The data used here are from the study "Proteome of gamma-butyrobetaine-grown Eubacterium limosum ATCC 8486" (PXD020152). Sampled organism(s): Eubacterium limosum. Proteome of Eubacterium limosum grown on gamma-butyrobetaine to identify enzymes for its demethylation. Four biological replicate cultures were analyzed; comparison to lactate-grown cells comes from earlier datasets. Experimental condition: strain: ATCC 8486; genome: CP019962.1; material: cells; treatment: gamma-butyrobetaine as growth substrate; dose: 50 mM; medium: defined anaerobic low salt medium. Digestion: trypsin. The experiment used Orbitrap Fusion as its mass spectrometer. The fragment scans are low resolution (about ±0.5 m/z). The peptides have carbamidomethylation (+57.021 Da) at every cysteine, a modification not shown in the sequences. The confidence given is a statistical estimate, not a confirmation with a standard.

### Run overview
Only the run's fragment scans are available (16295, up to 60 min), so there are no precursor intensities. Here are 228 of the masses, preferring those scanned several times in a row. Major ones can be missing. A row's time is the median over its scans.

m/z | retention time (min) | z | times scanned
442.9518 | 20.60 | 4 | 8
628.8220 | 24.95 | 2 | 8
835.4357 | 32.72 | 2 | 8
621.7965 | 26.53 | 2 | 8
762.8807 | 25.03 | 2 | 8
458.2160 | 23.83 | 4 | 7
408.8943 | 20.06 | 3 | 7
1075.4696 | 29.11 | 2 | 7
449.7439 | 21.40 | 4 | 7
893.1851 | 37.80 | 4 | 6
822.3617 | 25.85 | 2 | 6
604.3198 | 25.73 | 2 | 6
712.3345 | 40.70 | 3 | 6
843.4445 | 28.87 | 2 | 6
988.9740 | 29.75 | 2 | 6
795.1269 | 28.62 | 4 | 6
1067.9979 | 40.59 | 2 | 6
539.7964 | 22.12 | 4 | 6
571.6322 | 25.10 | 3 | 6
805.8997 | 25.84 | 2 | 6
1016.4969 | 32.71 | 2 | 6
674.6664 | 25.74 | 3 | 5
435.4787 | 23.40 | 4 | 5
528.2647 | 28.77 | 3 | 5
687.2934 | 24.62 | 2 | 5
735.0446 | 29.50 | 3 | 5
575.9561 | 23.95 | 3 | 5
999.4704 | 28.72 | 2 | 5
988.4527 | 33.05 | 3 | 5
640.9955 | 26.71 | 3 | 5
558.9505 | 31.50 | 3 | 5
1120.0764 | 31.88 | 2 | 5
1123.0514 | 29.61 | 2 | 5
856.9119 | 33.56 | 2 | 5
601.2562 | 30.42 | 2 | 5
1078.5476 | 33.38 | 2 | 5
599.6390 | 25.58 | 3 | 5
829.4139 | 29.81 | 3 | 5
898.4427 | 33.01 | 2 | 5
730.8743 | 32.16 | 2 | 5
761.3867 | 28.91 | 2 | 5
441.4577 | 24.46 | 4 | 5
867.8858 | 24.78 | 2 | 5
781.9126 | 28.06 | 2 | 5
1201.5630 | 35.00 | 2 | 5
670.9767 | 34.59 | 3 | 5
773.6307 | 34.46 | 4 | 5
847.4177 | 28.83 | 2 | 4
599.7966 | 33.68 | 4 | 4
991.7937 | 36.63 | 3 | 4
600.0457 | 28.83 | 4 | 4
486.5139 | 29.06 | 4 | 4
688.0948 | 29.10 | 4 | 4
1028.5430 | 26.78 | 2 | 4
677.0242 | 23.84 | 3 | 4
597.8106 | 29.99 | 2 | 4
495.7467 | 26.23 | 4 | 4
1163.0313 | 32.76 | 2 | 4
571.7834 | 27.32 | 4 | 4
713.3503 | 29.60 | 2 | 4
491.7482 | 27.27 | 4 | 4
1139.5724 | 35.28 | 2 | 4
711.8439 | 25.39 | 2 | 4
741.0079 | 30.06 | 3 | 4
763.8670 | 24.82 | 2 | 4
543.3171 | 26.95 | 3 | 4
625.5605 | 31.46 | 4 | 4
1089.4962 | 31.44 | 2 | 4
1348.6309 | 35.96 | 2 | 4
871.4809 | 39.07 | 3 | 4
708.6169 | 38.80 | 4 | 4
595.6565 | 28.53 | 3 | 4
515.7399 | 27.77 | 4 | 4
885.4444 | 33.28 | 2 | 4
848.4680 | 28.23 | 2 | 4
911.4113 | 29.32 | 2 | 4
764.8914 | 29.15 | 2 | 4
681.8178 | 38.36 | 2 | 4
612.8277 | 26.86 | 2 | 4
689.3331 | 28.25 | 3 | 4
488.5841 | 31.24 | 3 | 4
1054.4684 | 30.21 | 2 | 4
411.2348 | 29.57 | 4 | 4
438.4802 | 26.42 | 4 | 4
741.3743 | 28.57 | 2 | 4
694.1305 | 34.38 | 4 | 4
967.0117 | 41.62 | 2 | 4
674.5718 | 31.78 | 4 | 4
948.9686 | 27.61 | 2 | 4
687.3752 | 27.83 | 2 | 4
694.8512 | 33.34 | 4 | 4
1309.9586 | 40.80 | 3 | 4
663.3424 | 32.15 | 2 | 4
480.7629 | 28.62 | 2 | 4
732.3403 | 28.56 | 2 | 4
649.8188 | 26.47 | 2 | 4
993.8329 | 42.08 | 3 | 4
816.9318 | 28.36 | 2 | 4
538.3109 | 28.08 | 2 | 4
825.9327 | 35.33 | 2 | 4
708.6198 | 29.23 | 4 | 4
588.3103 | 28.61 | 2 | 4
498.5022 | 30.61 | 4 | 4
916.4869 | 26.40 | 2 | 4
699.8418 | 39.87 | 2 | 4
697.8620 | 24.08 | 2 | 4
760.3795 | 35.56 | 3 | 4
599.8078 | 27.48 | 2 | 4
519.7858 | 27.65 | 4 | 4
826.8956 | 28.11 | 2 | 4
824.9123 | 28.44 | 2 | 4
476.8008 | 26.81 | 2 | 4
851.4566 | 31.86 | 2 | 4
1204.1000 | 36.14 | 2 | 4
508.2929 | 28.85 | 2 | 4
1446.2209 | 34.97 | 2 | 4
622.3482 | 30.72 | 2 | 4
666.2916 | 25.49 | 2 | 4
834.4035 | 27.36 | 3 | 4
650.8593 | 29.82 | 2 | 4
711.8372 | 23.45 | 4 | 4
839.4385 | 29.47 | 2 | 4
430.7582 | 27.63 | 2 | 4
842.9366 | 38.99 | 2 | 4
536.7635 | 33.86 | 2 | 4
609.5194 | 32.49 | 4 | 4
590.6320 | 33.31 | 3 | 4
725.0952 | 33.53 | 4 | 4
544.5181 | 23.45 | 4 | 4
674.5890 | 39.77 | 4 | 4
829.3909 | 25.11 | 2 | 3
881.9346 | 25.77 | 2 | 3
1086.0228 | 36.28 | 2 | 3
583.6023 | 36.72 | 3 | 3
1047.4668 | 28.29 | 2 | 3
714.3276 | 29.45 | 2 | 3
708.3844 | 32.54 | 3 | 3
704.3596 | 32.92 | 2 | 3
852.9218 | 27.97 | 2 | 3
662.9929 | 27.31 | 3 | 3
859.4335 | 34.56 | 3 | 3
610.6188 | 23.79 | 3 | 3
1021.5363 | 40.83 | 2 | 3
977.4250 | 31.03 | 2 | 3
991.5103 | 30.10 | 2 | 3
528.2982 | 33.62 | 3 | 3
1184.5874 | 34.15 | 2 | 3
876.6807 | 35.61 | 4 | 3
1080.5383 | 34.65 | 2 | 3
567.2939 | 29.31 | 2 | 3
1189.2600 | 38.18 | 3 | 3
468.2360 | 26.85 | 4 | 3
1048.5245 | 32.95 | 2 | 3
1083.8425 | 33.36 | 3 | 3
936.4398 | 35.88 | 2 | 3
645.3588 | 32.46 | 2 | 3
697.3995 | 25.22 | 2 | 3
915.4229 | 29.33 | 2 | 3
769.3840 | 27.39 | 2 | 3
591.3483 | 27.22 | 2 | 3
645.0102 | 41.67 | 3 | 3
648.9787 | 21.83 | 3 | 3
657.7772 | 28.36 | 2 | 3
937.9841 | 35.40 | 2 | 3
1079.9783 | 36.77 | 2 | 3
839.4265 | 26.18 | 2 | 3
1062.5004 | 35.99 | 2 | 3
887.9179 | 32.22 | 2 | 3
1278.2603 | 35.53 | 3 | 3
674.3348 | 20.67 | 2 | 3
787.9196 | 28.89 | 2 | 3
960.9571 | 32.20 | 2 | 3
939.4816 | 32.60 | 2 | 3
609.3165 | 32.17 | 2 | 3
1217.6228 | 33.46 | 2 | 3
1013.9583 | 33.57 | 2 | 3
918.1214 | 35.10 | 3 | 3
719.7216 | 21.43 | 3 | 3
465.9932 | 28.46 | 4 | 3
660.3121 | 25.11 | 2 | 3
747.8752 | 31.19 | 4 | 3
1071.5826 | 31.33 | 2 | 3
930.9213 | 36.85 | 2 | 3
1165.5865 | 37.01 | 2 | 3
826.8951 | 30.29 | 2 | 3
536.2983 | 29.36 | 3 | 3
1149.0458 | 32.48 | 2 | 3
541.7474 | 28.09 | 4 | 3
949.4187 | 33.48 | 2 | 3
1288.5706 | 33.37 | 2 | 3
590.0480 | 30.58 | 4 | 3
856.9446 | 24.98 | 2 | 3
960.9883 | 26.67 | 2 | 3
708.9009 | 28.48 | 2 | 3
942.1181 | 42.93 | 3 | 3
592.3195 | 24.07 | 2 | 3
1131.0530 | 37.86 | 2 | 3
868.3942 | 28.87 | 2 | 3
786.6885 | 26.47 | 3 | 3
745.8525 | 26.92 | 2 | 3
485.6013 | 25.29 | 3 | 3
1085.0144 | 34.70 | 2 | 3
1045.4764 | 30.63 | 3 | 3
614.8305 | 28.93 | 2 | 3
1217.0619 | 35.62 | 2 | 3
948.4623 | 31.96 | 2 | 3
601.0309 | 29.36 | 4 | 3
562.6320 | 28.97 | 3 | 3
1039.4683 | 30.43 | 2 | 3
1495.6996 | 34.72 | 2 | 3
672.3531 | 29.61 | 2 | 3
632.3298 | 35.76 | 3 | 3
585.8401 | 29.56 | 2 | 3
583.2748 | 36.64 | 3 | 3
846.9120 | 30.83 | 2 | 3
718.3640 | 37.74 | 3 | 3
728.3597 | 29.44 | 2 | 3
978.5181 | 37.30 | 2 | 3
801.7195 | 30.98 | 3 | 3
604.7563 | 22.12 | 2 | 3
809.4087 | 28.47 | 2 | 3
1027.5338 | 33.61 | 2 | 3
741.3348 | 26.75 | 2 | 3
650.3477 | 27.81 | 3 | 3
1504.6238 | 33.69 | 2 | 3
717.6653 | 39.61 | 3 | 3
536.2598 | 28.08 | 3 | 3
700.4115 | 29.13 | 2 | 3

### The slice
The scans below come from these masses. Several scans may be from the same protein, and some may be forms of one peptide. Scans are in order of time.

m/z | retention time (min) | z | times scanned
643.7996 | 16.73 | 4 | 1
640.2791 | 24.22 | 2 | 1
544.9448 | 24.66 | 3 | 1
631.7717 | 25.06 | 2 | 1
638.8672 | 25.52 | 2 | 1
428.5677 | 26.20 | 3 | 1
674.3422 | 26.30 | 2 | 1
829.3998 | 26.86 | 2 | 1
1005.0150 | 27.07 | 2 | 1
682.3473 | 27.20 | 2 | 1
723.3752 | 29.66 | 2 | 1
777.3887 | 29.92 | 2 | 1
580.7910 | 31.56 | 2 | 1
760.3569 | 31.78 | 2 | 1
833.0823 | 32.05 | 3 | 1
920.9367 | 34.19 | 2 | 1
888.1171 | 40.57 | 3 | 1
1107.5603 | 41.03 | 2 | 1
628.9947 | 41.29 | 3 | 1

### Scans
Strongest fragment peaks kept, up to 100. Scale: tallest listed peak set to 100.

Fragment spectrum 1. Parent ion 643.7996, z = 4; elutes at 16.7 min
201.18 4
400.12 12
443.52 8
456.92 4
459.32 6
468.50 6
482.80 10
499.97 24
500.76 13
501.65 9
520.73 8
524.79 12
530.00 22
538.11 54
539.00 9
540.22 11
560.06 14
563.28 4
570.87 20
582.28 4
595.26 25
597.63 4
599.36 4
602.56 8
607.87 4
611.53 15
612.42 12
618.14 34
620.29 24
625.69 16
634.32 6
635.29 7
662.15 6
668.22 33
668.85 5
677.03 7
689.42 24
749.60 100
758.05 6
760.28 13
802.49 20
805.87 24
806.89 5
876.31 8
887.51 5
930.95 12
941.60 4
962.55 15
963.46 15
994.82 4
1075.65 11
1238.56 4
Marked peaks:
400.12 → b7++
468.50 → y4
499.97 → y13+++
530.00 → y10++
611.53 → y11++
668.22 → y12++
749.60 → y13++
758.05 → b12++
805.87 → y14++
887.51 → y15++
930.95 → y16++
962.55 → b8
1075.65 → b9
1238.56 → b10
Sequences that fit: {"LYHPSNSYIYLYGDGDMDAHLK": "90%"}

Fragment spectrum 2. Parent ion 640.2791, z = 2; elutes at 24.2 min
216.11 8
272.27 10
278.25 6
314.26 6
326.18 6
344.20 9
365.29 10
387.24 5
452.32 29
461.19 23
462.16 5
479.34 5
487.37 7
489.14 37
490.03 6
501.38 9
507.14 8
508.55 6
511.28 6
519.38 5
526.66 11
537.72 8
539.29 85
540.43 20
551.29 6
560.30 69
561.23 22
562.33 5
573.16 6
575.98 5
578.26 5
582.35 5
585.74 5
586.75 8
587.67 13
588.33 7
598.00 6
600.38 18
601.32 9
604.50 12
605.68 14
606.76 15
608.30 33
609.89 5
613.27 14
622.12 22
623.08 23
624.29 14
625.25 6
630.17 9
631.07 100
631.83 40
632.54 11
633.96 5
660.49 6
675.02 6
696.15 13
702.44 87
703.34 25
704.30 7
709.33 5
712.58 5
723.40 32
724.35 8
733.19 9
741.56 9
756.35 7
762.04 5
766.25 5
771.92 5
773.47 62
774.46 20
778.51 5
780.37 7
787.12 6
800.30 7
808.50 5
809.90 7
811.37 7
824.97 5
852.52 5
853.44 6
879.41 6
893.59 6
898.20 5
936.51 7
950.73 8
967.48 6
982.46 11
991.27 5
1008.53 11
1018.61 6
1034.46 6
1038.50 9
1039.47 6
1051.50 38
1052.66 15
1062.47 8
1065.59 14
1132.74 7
Marked peaks:
278.25 → y2
326.18 → b3-H2O
344.20 → b3
365.29 → y3
387.24 → y7++
452.32 → y4
479.34 → a4
507.14 → b4
539.29 → y5
540.43 → y5 iso1
560.30 → b5-H2O
561.23 → b5-H2O iso1
578.26 → b5
631.07 → p-H2O++
702.44 → y6
703.34 → y6 iso1
723.40 → b6-H2O
724.35 → b6-H2O iso1
773.47 → y7
774.46 → y7 iso1
936.51 → y8
1034.46 → y9-NH3
1051.50 → y9
1052.66 → y9 iso1
Sequences that fit: {"EVDYAYSSSMK": "99%"}

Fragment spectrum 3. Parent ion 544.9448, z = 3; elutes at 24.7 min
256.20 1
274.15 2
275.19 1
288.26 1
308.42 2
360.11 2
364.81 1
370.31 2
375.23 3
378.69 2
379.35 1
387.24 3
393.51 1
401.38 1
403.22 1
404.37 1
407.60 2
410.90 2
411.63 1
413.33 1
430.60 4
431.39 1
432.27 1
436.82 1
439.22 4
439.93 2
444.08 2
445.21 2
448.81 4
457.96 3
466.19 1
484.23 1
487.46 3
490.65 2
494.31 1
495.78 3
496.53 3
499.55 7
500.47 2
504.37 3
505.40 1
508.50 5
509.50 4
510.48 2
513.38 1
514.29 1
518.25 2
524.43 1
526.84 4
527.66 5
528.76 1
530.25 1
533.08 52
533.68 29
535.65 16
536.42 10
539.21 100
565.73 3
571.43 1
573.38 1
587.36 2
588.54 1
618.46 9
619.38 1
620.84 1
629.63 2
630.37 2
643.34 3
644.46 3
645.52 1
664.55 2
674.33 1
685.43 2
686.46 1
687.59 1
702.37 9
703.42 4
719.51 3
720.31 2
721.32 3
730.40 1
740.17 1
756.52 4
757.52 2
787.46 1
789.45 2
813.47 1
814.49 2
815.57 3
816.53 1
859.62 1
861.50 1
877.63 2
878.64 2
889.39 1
Marked peaks:
457.96 → b8++
504.37 → y4
505.40 → y4 iso1
508.50 → b9++
539.21 → p-H2O+++
618.46 → y5
619.38 → y5 iso1
643.34 → b5
702.37 → y6-NH3
703.42 → y6-NH3 iso1
719.51 → y6
756.52 → b6
Sequences that fit: {"ERDEILGTTNESLR": "99%"}

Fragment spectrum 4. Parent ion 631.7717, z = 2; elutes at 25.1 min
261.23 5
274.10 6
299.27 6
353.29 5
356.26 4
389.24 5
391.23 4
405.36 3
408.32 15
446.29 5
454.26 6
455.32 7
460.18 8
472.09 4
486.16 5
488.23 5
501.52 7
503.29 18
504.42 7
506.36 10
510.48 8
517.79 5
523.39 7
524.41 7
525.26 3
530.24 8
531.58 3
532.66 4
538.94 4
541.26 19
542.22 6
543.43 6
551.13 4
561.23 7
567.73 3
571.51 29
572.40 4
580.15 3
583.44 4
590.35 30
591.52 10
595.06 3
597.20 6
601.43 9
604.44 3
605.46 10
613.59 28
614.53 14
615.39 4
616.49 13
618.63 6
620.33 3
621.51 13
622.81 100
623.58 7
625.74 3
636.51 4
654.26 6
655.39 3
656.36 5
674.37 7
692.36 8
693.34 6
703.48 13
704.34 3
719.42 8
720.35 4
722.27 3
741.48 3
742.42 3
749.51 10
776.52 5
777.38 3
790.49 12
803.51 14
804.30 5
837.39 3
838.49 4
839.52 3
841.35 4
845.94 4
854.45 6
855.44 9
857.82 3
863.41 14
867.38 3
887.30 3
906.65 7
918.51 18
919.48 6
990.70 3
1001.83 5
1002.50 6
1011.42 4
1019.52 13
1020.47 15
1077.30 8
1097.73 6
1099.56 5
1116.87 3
Marked peaks:
261.23 → y2
408.32 → y3
460.18 → b5
561.23 → b6
571.51 → y4
572.40 → y4 iso1
622.81 → p-H2O++
674.37 → b7-H2O
692.36 → b7
803.51 → y6
837.39 → b8-H2O
855.44 → b8
918.51 → y7
919.48 → y7 iso1
1002.50 → b9
1099.56 → b10-NH3
Sequences that fit: {"ADSADTMYFNK": "99%"}

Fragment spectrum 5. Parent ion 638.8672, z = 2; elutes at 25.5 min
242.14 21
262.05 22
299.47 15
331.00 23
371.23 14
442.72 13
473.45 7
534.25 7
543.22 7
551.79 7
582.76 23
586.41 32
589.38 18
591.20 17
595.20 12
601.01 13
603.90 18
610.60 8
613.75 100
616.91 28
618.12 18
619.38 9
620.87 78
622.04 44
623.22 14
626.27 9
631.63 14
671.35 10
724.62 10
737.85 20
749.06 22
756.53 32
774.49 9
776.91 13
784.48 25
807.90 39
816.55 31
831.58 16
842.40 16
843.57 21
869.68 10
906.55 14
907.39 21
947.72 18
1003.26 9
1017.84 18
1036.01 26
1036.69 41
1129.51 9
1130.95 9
Marked peaks:
242.14 → b2
371.23 → b3
582.76 → y10++
756.53 → b7
807.90 → y7
869.68 → b8
906.55 → y8
Sequences that fit: {"LKEVANTIFNK": "99%"}

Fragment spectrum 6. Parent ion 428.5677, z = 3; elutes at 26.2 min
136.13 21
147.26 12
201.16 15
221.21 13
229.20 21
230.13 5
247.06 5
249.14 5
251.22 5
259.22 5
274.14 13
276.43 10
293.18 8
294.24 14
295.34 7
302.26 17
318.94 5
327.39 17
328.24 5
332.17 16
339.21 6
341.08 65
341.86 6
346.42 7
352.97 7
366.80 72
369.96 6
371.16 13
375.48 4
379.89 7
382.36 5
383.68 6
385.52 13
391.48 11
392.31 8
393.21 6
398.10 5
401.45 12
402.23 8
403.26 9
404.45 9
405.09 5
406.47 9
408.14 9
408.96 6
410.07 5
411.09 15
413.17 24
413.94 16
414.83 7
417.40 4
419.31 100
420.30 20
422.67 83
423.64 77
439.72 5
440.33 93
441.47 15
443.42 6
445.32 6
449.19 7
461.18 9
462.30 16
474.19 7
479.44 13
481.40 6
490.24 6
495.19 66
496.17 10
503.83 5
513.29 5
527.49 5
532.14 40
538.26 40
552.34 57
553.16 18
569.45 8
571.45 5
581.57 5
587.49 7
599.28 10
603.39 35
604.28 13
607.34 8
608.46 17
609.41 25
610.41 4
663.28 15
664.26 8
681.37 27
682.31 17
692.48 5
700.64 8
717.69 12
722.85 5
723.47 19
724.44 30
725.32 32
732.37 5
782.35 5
Marked peaks:
136.13 → imm Y
147.26 → y1
294.24 → y2
302.26 → b5++
327.39 → b3
341.08 → y5++
366.80 → b6++
440.33 → b4
441.47 → b4 iso1
479.44 → y7++
552.34 → y4
553.16 → y4 iso1
603.39 → b5
604.28 → b5 iso1
681.37 → y5
732.37 → b6
Sequences that fit: {"KVVLYEEEFK": "99%"}

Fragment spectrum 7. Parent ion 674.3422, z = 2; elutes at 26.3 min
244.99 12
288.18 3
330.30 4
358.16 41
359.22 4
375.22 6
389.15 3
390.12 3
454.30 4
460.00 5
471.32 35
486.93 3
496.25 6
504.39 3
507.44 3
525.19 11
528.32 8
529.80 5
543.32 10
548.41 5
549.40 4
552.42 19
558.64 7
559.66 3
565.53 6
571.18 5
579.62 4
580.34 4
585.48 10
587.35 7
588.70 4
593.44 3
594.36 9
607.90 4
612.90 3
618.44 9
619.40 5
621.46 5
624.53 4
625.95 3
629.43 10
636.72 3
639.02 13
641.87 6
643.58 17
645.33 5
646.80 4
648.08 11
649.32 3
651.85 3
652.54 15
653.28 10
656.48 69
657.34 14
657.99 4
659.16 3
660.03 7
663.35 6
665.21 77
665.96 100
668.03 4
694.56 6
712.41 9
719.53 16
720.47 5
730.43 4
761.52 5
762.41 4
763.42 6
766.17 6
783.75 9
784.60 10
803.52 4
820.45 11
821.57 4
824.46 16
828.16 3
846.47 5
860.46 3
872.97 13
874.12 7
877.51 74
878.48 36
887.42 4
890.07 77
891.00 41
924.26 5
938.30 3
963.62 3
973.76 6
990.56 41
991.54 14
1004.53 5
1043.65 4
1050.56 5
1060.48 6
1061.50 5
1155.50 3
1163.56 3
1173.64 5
Compared with scan 3, this peptide measures about 285.14 Da lighter. The peaks in common include scan 3's y4, y5 and y6. Shifted by that mass: scan 3's b5 to 358.16 (b3 here), b6 to 471.32 (b4 here).
Marked peaks:
244.99 → b2
288.18 → y2
330.30 → a3
358.16 → b3
359.22 → b3 iso1
375.22 → y3
471.32 → b4
504.39 → y4
528.32 → b5
543.32 → y10-H2O++
552.42 → y10++
618.44 → y5
629.43 → b6
665.21 → p-H2O++
712.41 → b7-H2O
719.53 → y6
720.47 → y6 iso1
730.43 → b7
820.45 → y7
821.57 → y7 iso1
860.46 → y8-NH3
877.51 → y8
878.48 → y8 iso1
990.56 → y9
991.54 → y9 iso1
1060.48 → b10
1061.50 → b10 iso1
1155.50 → b11-H2O
1173.64 → b11
Sequences that fit: {"DEILGTTNESLR": "99%"}

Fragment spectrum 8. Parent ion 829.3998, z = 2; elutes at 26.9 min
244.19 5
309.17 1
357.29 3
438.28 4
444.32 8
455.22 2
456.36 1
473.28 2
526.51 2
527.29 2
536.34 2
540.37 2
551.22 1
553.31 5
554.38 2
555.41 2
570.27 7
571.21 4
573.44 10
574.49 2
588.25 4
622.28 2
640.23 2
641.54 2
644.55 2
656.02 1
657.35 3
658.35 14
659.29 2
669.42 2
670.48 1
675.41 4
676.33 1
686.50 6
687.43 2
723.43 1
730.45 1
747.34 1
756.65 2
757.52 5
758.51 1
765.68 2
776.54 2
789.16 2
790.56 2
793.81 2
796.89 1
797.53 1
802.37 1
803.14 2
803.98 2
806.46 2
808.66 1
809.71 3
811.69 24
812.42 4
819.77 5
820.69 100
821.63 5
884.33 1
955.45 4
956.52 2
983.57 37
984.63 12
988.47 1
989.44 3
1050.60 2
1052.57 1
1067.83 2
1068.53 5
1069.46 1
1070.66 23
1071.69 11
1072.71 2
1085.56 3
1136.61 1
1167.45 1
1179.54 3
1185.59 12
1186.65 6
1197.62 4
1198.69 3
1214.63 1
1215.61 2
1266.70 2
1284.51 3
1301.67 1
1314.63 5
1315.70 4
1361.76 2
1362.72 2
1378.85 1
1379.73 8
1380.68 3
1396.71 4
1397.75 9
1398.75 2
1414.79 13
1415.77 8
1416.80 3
Marked peaks:
244.19 → y2
357.29 → y3
444.32 → y4
570.27 → b5-H2O
573.44 → y5
574.49 → y5 iso1
588.25 → b5
657.35 → b6-H2O
669.42 → y6-NH3
670.48 → y6-NH3 iso1
675.41 → b6
676.33 → b6 iso1
686.50 → y6
687.43 → y6 iso1
757.52 → y7
758.51 → y7 iso1
820.69 → p-H2O++
955.45 → b9-NH3
956.52 → b9-NH3 iso1
983.57 → y9
984.63 → y9 iso1
1068.53 → b10-NH3
1069.46 → b10-NH3 iso1
1070.66 → y10
1071.69 → y10 iso1
1085.56 → b10
1185.59 → y11
1197.62 → b11-NH3
1198.69 → b11-NH3 iso1
1284.51 → b12-NH3
1314.63 → y12
1315.70 → y12 iso1
1396.71 → b13-H2O
1397.75 → y13-H2O or b13-NH3
1414.79 → b13
Sequences that fit: {"QNTEDSPEALESIPK": "99%"}

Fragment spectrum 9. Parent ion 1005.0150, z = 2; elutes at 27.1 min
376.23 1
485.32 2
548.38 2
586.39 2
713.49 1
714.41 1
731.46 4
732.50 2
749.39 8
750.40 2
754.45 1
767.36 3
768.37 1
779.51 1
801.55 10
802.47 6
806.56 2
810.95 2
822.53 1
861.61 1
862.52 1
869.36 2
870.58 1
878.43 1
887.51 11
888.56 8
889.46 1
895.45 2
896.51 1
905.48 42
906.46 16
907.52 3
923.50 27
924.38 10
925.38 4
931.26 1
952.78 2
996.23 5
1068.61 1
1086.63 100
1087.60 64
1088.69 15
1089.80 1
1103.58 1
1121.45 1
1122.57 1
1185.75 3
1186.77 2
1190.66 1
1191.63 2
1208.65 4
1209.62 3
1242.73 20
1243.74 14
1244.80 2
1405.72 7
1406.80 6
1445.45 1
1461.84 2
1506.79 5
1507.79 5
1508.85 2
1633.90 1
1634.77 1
Marked peaks:
376.23 → y4
548.38 → y6
586.39 → b7-H2O
749.39 → b8-H2O
750.40 → b8-H2O iso1
767.36 → b8
768.37 → b8 iso1
801.55 → y9
802.47 → y9 iso1
806.56 → b9-H2O
888.56 → y10
889.46 → y10 iso1
905.48 → b10-H2O
906.46 → b10-H2O iso1
923.50 → b10
924.38 → b10 iso1
996.23 → p-H2O++
1086.63 → y12
1087.60 → y12 iso1
1185.75 → y13
1186.77 → y13 iso1
1191.63 → b13-NH3
1208.65 → b13
1209.62 → b13 iso1
1242.73 → y14
1243.74 → y14 iso1
1405.72 → y15
1406.80 → y15 iso1
1506.79 → y16
1507.79 → y16 iso1
1633.90 → b18
1634.77 → b18 iso1
Sequences that fit: {"SGSGTLTYGVPTSPGVTAGTAK": "90%"}

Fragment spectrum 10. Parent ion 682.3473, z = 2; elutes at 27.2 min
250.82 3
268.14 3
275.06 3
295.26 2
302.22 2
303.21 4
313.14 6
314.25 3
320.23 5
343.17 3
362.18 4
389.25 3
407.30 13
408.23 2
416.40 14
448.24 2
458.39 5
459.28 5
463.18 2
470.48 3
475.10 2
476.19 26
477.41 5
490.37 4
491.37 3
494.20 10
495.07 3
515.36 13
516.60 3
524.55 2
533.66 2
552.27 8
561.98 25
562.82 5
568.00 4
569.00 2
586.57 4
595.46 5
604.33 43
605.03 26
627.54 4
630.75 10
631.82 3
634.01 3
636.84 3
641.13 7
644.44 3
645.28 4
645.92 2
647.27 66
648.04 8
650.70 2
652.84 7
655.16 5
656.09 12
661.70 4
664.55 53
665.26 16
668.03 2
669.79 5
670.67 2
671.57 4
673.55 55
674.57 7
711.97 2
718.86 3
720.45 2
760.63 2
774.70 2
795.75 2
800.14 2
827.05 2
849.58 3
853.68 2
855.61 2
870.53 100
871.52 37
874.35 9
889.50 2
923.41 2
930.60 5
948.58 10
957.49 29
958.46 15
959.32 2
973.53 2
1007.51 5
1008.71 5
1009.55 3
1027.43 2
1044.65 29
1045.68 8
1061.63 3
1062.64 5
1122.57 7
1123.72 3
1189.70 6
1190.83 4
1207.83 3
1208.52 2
Marked peaks:
302.22 → b3-H2O
303.21 → y2
320.23 → b3
389.25 → b4-H2O
407.30 → b4
408.23 → b4 iso1
416.40 → y3
476.19 → b5-H2O
494.20 → b5
495.07 → b5 iso1
515.36 → y4
604.33 → y10++
644.44 → y5
673.55 → p-H2O++
720.45 → b7
849.58 → b8
870.53 → y7
871.52 → y7 iso1
948.58 → b9
957.49 → y8
958.46 → y8 iso1
1044.65 → y9
1045.68 → y9 iso1
1061.63 → b10
Sequences that fit: {"GVYSSPEEVLQR": "99%"}

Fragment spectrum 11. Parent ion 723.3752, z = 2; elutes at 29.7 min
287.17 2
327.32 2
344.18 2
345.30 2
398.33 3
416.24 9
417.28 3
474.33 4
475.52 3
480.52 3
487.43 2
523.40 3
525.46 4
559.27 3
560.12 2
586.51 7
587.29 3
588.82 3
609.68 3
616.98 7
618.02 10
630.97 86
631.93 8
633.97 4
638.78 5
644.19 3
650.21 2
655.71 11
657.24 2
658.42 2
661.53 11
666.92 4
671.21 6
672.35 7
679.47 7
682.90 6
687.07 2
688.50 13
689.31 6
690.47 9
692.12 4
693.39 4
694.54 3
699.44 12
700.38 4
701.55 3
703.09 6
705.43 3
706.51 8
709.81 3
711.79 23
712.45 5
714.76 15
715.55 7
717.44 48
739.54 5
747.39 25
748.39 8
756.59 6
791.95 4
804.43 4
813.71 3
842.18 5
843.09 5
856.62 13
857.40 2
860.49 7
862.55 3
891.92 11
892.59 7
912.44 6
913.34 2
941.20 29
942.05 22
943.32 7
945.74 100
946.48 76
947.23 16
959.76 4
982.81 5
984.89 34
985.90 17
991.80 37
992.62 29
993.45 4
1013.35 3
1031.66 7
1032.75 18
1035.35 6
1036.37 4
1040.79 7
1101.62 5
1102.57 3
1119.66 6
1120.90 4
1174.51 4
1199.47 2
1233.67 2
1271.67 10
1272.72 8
Marked peaks:
474.33 → y4
672.35 → y6-H2O
690.47 → y6
699.44 → b6
700.38 → b6 iso1
747.39 → y7
748.39 → y7 iso1
756.59 → b7
860.49 → y8
1119.66 → y10
1271.67 → b12
1272.72 → b12 iso1
Sequences that fit: {"NVLCVIGSEEAVR": "99%"}

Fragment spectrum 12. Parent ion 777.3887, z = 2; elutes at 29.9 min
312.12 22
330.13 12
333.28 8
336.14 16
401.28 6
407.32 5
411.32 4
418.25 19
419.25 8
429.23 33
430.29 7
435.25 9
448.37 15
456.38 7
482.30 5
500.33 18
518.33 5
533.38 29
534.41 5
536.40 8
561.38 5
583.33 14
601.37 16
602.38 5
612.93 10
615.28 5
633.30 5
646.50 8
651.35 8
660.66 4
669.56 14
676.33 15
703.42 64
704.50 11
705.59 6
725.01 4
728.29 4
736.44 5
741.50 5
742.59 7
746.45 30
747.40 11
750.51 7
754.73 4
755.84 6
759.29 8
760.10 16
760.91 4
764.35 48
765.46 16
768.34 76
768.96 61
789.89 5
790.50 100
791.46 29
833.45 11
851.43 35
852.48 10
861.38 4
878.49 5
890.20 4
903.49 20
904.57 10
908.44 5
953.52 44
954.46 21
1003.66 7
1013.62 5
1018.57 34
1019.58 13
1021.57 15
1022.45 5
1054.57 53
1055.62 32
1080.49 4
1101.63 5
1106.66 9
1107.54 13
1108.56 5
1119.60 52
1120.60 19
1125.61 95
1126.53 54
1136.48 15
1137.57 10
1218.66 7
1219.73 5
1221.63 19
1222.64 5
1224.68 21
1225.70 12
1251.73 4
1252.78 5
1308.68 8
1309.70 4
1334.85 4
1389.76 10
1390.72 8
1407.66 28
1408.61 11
Marked peaks:
312.12 → b3-H2O
330.13 → b3
333.28 → y3
401.28 → a4
411.32 → b4-H2O
429.23 → b4
448.37 → y4
482.30 → b5-H2O
500.33 → b5
561.38 → y5
583.33 → b6-H2O
601.37 → b6
602.38 → b6 iso1
612.93 → y11++
669.56 → y12++
676.33 → y6
736.44 → a7
746.45 → b7-H2O
747.40 → b7-H2O iso1
764.35 → b7
765.46 → b7 iso1
768.34 → p-H2O++
790.50 → y7
791.46 → y7 iso1
861.38 → b8-NH3
878.49 → b8
953.52 → y8
954.46 → y8 iso1
1054.57 → y9
1055.62 → y9 iso1
1106.66 → b10
1107.54 → y10-H2O
1125.61 → y10
1126.53 → y10 iso1
1221.63 → b11
1222.64 → b11 iso1
1224.68 → y11
1225.70 → y11 iso1
1308.68 → b12
1309.70 → b12 iso1
1389.76 → b13-H2O
1407.66 → b13
1408.61 → b13 iso1
Sequences that fit: {"DTLVATYNDLDSVK": "99%"}

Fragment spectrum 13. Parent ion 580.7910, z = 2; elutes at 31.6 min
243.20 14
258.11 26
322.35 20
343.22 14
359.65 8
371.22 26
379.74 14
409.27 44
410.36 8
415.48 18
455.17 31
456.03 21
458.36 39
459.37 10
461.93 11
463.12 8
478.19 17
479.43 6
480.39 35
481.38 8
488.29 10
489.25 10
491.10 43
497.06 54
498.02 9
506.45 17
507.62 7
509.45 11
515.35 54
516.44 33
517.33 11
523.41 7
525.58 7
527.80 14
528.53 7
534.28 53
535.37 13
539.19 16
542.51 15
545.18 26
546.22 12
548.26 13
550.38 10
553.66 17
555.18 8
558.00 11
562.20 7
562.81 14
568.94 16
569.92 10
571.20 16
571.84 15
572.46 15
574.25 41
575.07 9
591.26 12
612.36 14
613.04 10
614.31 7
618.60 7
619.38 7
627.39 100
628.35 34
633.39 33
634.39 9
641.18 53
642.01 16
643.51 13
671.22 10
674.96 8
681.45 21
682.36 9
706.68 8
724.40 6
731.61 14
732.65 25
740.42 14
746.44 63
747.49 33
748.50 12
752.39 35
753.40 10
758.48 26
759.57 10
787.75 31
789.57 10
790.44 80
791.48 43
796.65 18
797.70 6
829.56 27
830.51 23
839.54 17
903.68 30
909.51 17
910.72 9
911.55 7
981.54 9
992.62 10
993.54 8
Marked peaks:
258.11 → b3
322.35 → y2
343.22 → a4
371.22 → b4
409.27 → y3
410.36 → y3 iso1
480.39 → y4
481.38 → y4 iso1
534.28 → b5
535.37 → b5 iso1
571.84 → p-H2O++
627.39 → y5
628.35 → y5 iso1
681.45 → b6
682.36 → b6 iso1
724.40 → a7
752.39 → b7
753.40 → b7 iso1
790.44 → y6
791.48 → y6 iso1
Sequences that fit: {"AGELYFASFR": "99%"}

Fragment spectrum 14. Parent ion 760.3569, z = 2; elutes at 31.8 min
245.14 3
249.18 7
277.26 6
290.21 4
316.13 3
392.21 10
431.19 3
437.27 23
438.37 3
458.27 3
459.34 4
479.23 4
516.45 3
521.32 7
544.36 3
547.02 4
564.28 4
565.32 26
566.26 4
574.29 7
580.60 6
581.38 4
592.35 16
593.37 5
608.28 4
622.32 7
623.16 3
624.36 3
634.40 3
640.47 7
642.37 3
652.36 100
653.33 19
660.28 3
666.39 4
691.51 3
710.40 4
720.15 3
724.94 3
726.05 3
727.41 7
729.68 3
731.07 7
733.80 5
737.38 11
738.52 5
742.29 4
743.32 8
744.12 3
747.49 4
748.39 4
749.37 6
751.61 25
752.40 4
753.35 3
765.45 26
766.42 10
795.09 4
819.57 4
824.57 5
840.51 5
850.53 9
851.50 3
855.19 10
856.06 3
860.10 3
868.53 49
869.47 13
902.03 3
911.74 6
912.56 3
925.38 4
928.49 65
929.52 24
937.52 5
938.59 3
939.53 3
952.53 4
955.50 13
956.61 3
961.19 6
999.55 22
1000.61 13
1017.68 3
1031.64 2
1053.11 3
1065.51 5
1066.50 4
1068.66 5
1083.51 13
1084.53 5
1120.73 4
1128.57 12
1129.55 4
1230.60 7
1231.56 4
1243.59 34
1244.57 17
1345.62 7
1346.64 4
Marked peaks:
249.18 → a2
277.26 → b2
290.21 → y2
392.21 → b3
437.27 → y3
438.37 → y3 iso1
521.32 → b4
564.28 → a5
565.32 → y4
566.26 → y4 iso1
574.29 → b5-H2O
592.35 → b5
593.37 → b5 iso1
634.40 → y5-H2O
652.36 → y5
653.33 → y5 iso1
727.41 → a6
737.38 → b6-H2O
738.52 → b6-H2O iso1
747.49 → y6-H2O
748.39 → y6-NH3
751.61 → p-H2O++
765.45 → y6
766.42 → y6 iso1
840.51 → a7
850.53 → b7-H2O
851.50 → b7-H2O iso1
868.53 → b7
869.47 → b7 iso1
928.49 → y7
929.52 → y7 iso1
937.52 → b8-H2O
938.59 → b8-H2O iso1
955.50 → b8
956.61 → b8 iso1
999.55 → y8
1000.61 → y8 iso1
1065.51 → b9-H2O
1083.51 → b9
1084.53 → b9 iso1
1128.57 → y9
1129.55 → y9 iso1
1230.60 → b10
1231.56 → b10 iso1
1243.59 → y10
1244.57 → y10 iso1
1345.62 → b11
1346.64 → b11 iso1
Sequences that fit: {"YLDEAYLSQFDR": "99%"}

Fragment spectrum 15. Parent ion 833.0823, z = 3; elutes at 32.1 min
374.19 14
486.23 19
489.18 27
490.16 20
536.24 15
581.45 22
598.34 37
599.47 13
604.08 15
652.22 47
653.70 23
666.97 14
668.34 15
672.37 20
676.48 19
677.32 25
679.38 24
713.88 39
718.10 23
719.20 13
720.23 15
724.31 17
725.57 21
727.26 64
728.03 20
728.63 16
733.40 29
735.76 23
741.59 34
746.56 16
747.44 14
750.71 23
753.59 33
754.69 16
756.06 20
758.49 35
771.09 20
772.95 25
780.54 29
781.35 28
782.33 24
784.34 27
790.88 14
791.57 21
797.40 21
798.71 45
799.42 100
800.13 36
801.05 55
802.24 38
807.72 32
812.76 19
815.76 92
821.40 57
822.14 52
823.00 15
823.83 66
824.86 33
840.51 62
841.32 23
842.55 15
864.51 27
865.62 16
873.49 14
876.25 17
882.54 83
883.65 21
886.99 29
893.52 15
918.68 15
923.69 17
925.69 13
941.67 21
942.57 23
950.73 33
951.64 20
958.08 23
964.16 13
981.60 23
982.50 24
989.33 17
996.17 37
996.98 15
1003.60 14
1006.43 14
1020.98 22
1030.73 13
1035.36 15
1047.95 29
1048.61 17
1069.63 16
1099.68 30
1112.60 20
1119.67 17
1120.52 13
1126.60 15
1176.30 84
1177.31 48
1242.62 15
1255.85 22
Marked peaks:
374.19 → y3
489.18 → y4
598.34 → b5
599.47 → b5 iso1
652.22 → y5
727.26 → b6
753.59 → y6
754.69 → y6 iso1
799.42 → b16-H2O++
840.51 → b7
841.32 → b7 iso1
882.54 → y7
883.65 → y7 iso1
923.69 → b18++
950.73 → y18++
981.60 → y8
996.17 → b19-H2O++
1119.67 → b21++
1176.30 → b22++
1242.62 → y11
Sequences that fit: {"LNQEIEISTGGISSSVETYDNIK": "99%"}

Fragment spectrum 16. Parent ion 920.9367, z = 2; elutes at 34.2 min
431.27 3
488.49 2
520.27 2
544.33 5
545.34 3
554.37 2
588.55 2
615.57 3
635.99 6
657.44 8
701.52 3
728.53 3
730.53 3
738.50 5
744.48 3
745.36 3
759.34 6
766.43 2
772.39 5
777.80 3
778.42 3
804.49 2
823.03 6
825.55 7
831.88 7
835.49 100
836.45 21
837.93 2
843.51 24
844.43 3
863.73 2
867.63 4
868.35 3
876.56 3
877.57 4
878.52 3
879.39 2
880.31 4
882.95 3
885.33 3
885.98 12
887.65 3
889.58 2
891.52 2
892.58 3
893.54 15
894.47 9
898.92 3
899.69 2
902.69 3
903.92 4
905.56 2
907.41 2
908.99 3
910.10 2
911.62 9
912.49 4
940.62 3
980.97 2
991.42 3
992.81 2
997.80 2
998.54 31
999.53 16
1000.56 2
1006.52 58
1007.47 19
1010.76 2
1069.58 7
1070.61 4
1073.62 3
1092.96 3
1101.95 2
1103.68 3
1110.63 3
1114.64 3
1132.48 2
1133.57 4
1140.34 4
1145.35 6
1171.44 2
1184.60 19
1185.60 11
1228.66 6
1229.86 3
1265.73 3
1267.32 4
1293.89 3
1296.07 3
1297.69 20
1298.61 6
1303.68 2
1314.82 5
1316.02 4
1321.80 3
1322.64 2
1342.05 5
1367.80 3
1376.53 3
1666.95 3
Marked peaks:
431.27 → b4
520.27 → y4
544.33 → b5
657.44 → b6
738.50 → y6
744.48 → a7
772.39 → b7
825.55 → b8-H2O
835.49 → y7
836.45 → y7 iso1
843.51 → b8
844.43 → b8 iso1
998.54 → y8
999.53 → y8 iso1
1006.52 → b9
1007.47 → b9 iso1
1069.58 → y9
1070.61 → y9 iso1
1103.68 → b10
1184.60 → y10
1185.60 → y10 iso1
1297.69 → y11
1298.61 → y11 iso1
1303.68 → b12-H2O
1321.80 → b12
1322.64 → b12 iso1
1666.95 → b15
Sequences that fit: {"VAEMIIDAYPSMDMVR": "99%"}

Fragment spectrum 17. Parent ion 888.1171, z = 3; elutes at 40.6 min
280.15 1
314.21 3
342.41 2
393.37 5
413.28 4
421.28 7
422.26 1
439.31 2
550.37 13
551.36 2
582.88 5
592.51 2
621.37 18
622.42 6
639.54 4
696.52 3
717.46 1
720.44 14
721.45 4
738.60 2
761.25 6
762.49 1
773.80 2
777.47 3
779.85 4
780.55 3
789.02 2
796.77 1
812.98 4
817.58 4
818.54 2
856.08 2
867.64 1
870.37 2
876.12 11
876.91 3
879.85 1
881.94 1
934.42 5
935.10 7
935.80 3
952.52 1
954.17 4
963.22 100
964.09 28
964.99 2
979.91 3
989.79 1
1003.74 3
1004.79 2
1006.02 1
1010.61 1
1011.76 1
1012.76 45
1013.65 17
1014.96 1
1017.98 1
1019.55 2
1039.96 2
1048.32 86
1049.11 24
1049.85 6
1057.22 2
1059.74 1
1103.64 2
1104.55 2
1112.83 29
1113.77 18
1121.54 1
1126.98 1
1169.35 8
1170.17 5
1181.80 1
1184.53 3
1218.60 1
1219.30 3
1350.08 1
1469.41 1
Marked peaks:
550.37 → b5-H2O or y4-H2O
582.88 → y9++
621.37 → b6-H2O
622.42 → b6-H2O iso1
696.52 → y11++
720.44 → b7-H2O
721.45 → b7-H2O iso1
777.47 → b8-H2O
779.85 → y20+++
812.98 → y21+++
817.58 → y13++
963.22 → y16++
1012.76 → y17++
1048.32 → y18++ or b19++
1112.83 → y19++ or b20++
1169.35 → y20++
Sequences that fit: {"EPVLEAVGSFLENLPDRDLETYR": "99%"}

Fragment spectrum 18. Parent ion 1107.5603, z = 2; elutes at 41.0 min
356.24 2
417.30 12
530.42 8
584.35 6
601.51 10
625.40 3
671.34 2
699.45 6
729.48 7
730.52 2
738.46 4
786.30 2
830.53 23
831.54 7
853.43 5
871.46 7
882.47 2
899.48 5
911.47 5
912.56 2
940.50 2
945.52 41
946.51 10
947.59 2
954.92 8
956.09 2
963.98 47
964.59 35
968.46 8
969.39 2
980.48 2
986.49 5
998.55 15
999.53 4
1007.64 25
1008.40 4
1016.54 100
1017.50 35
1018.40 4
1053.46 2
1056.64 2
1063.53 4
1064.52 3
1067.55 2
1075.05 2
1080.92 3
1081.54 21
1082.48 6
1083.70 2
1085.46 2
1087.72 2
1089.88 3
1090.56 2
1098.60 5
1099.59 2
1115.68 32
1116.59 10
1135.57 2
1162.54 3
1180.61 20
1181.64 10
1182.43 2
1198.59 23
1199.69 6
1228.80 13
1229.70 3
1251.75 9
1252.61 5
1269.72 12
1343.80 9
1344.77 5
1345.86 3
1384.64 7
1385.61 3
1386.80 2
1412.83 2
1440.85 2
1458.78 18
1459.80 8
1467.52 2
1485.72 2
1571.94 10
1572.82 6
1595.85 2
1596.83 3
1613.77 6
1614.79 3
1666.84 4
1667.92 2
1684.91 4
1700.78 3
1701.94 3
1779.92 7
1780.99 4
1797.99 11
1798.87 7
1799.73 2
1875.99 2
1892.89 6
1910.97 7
Marked peaks:
417.30 → y3
530.42 → y4
584.35 → y5-NH3
601.51 → y5
625.40 → b6-H2O
729.48 → y6
730.52 → y6 iso1
738.46 → b7-H2O
830.53 → y7
831.54 → y7 iso1
853.43 → b8-H2O
871.46 → b8
945.52 → y8
946.51 → y8 iso1
963.98 → y17++
968.46 → b9-H2O
969.39 → b9-H2O iso1
986.49 → b9
998.55 → y9-H2O or y18-H2O++
1007.64 → y18++
1016.54 → y9
1017.50 → y9 iso1
1081.54 → b10-H2O
1082.48 → b10-H2O iso1
1099.59 → b10
1115.68 → y10
1116.59 → y10 iso1
1180.61 → b11-H2O
1181.64 → b11-H2O iso1
1198.59 → b11
1199.69 → b11 iso1
1228.80 → y11
1229.70 → y11 iso1
1251.75 → b12-H2O
1252.61 → b12-H2O iso1
1269.72 → b12
1343.80 → y12
1344.77 → y12 iso1
1384.64 → b13
1385.61 → b13 iso1
1440.85 → y13-H2O
1458.78 → y13
1459.80 → y13 iso1
1485.72 → b14
1571.94 → y14
1572.82 → y14 iso1
1595.85 → b15-H2O
1596.83 → b15-NH3
1613.77 → b15
1614.79 → b15 iso1
1666.84 → b16-H2O
1684.91 → b16
1779.92 → b17-H2O
1797.99 → b17
1798.87 → b17 iso1
1910.97 → b18
Sequences that fit: {"SLSPEELDDLVADTQALLER": "99%"}

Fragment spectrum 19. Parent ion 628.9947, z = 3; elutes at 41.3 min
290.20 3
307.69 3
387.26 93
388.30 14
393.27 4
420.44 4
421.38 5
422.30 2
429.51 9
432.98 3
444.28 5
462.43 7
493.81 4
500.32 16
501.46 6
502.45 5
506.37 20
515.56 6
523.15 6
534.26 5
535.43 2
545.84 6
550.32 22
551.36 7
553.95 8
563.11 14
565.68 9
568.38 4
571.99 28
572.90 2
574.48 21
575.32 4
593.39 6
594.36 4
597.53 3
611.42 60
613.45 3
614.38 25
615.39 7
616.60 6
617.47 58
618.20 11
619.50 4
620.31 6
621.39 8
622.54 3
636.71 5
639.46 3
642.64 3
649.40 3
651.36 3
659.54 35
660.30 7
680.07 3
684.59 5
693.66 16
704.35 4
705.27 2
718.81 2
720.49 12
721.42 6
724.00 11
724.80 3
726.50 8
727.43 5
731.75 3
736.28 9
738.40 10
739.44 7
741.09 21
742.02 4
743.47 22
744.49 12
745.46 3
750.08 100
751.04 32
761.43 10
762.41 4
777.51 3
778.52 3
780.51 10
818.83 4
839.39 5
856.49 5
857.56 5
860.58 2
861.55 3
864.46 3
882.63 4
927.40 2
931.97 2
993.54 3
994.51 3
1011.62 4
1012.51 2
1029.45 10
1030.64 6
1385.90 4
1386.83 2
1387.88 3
Marked peaks:
290.20 → y2
387.26 → y3
388.30 → y3 iso1
500.32 → y4
501.46 → y4 iso1
506.37 → b10-H2O++
545.84 → y9++
550.32 → b5-H2O
551.36 → b5-H2O iso1
563.11 → b11-H2O++
568.38 → b5
571.99 → b11++
574.48 → y10++
611.42 → a6
614.38 → y5
615.39 → y5 iso1
621.39 → b6-H2O
622.54 → b6-H2O iso1
639.46 → b6
659.54 → y12++
693.66 → b13++
720.49 → b7-H2O
721.42 → b7-H2O iso1
724.00 → y13++
738.40 → b7
741.09 → b14-H2O++
743.47 → y6
744.49 → y6 iso1
750.08 → b14++
780.51 → y14++
856.49 → y7
864.46 → b9-H2O
882.63 → b9
1029.45 → b10
1030.64 → b10 iso1
Sequences that fit: {"EPVLEAVGSFLENLPDR": "99%"}

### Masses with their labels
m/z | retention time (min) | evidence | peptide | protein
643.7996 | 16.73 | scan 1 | LYHPSNSYIYLYGDGDMDAHLK | Peptidase M16 (A0AAC9W358)
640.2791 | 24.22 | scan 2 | EVDYAYSSSMK | Peptidase M16 (A0AAC9W358)
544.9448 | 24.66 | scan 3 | ERDEILGTTNESLR | Peptidase M16 (A0AAC9W358)
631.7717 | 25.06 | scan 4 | ADSADTMYFNK | Peptidase M16 (A0AAC9W358)
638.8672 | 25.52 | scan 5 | LKEVANTIFNK | Peptidase M16 (A0AAC9W358)
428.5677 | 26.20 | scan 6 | KVVLYEEEFK | Peptidase M16 (A0AAC9W358)
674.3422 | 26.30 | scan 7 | DEILGTTNESLR | Peptidase M16 (A0AAC9W358)
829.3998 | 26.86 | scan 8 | QNTEDSPEALESIPK | Peptidase M16 (A0AAC9W358)
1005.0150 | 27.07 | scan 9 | SGSGTLTYGVPTSPGVTAGTAK | hemL
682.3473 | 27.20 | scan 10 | GVYSSPEEVLQR | Peptidase M16 (A0AAC9W358)
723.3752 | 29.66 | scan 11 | NVLCVIGSEEAVR | Peptidase M16 (A0AAC9W358)
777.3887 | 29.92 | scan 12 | DTLVATYNDLDSVK | hemL
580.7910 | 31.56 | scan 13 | AGELYFASFR | Peptidase M16 (A0AAC9W358)
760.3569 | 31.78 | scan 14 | YLDEAYLSQFDR | Peptidase M16 (A0AAC9W358)
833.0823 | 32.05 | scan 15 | LNQEIEISTGGISSSVETYDNIK | Peptidase M16 (A0AAC9W358)
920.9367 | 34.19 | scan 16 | VAEMIIDAYPSMDMVR | hemL
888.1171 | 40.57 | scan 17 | EPVLEAVGSFLENLPDRDLETYR | Peptidase M16 (A0AAC9W358)
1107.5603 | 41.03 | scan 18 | SLSPEELDDLVADTQALLER | Peptidase M16 (A0AAC9W358)
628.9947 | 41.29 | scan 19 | EPVLEAVGSFLENLPDR | Peptidase M16 (A0AAC9W358)

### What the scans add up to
- Scans 1, 2, 3, 4, 5, 6, 7, 8, 10, 11, 13, 14, 15, 17, 18 and 19: 16 peptides of Peptidase M16 (B2M23_10215, A0AAC9W358). These scans cover residues 175-186, 224-257, 339-349, 493-527, 539-548, 602-624, 734-744, 759-781, 851-860, 909-919, 928-941 and 954-966 of its 979 residues.
- Scans 9, 12 and 16: 3 peptides of Glutamate-1-semialdehyde 2,1-aminomutase (hemL, A0AAC9QZ25). These scans cover residues 97-112 and 155-190 of its 429 residues.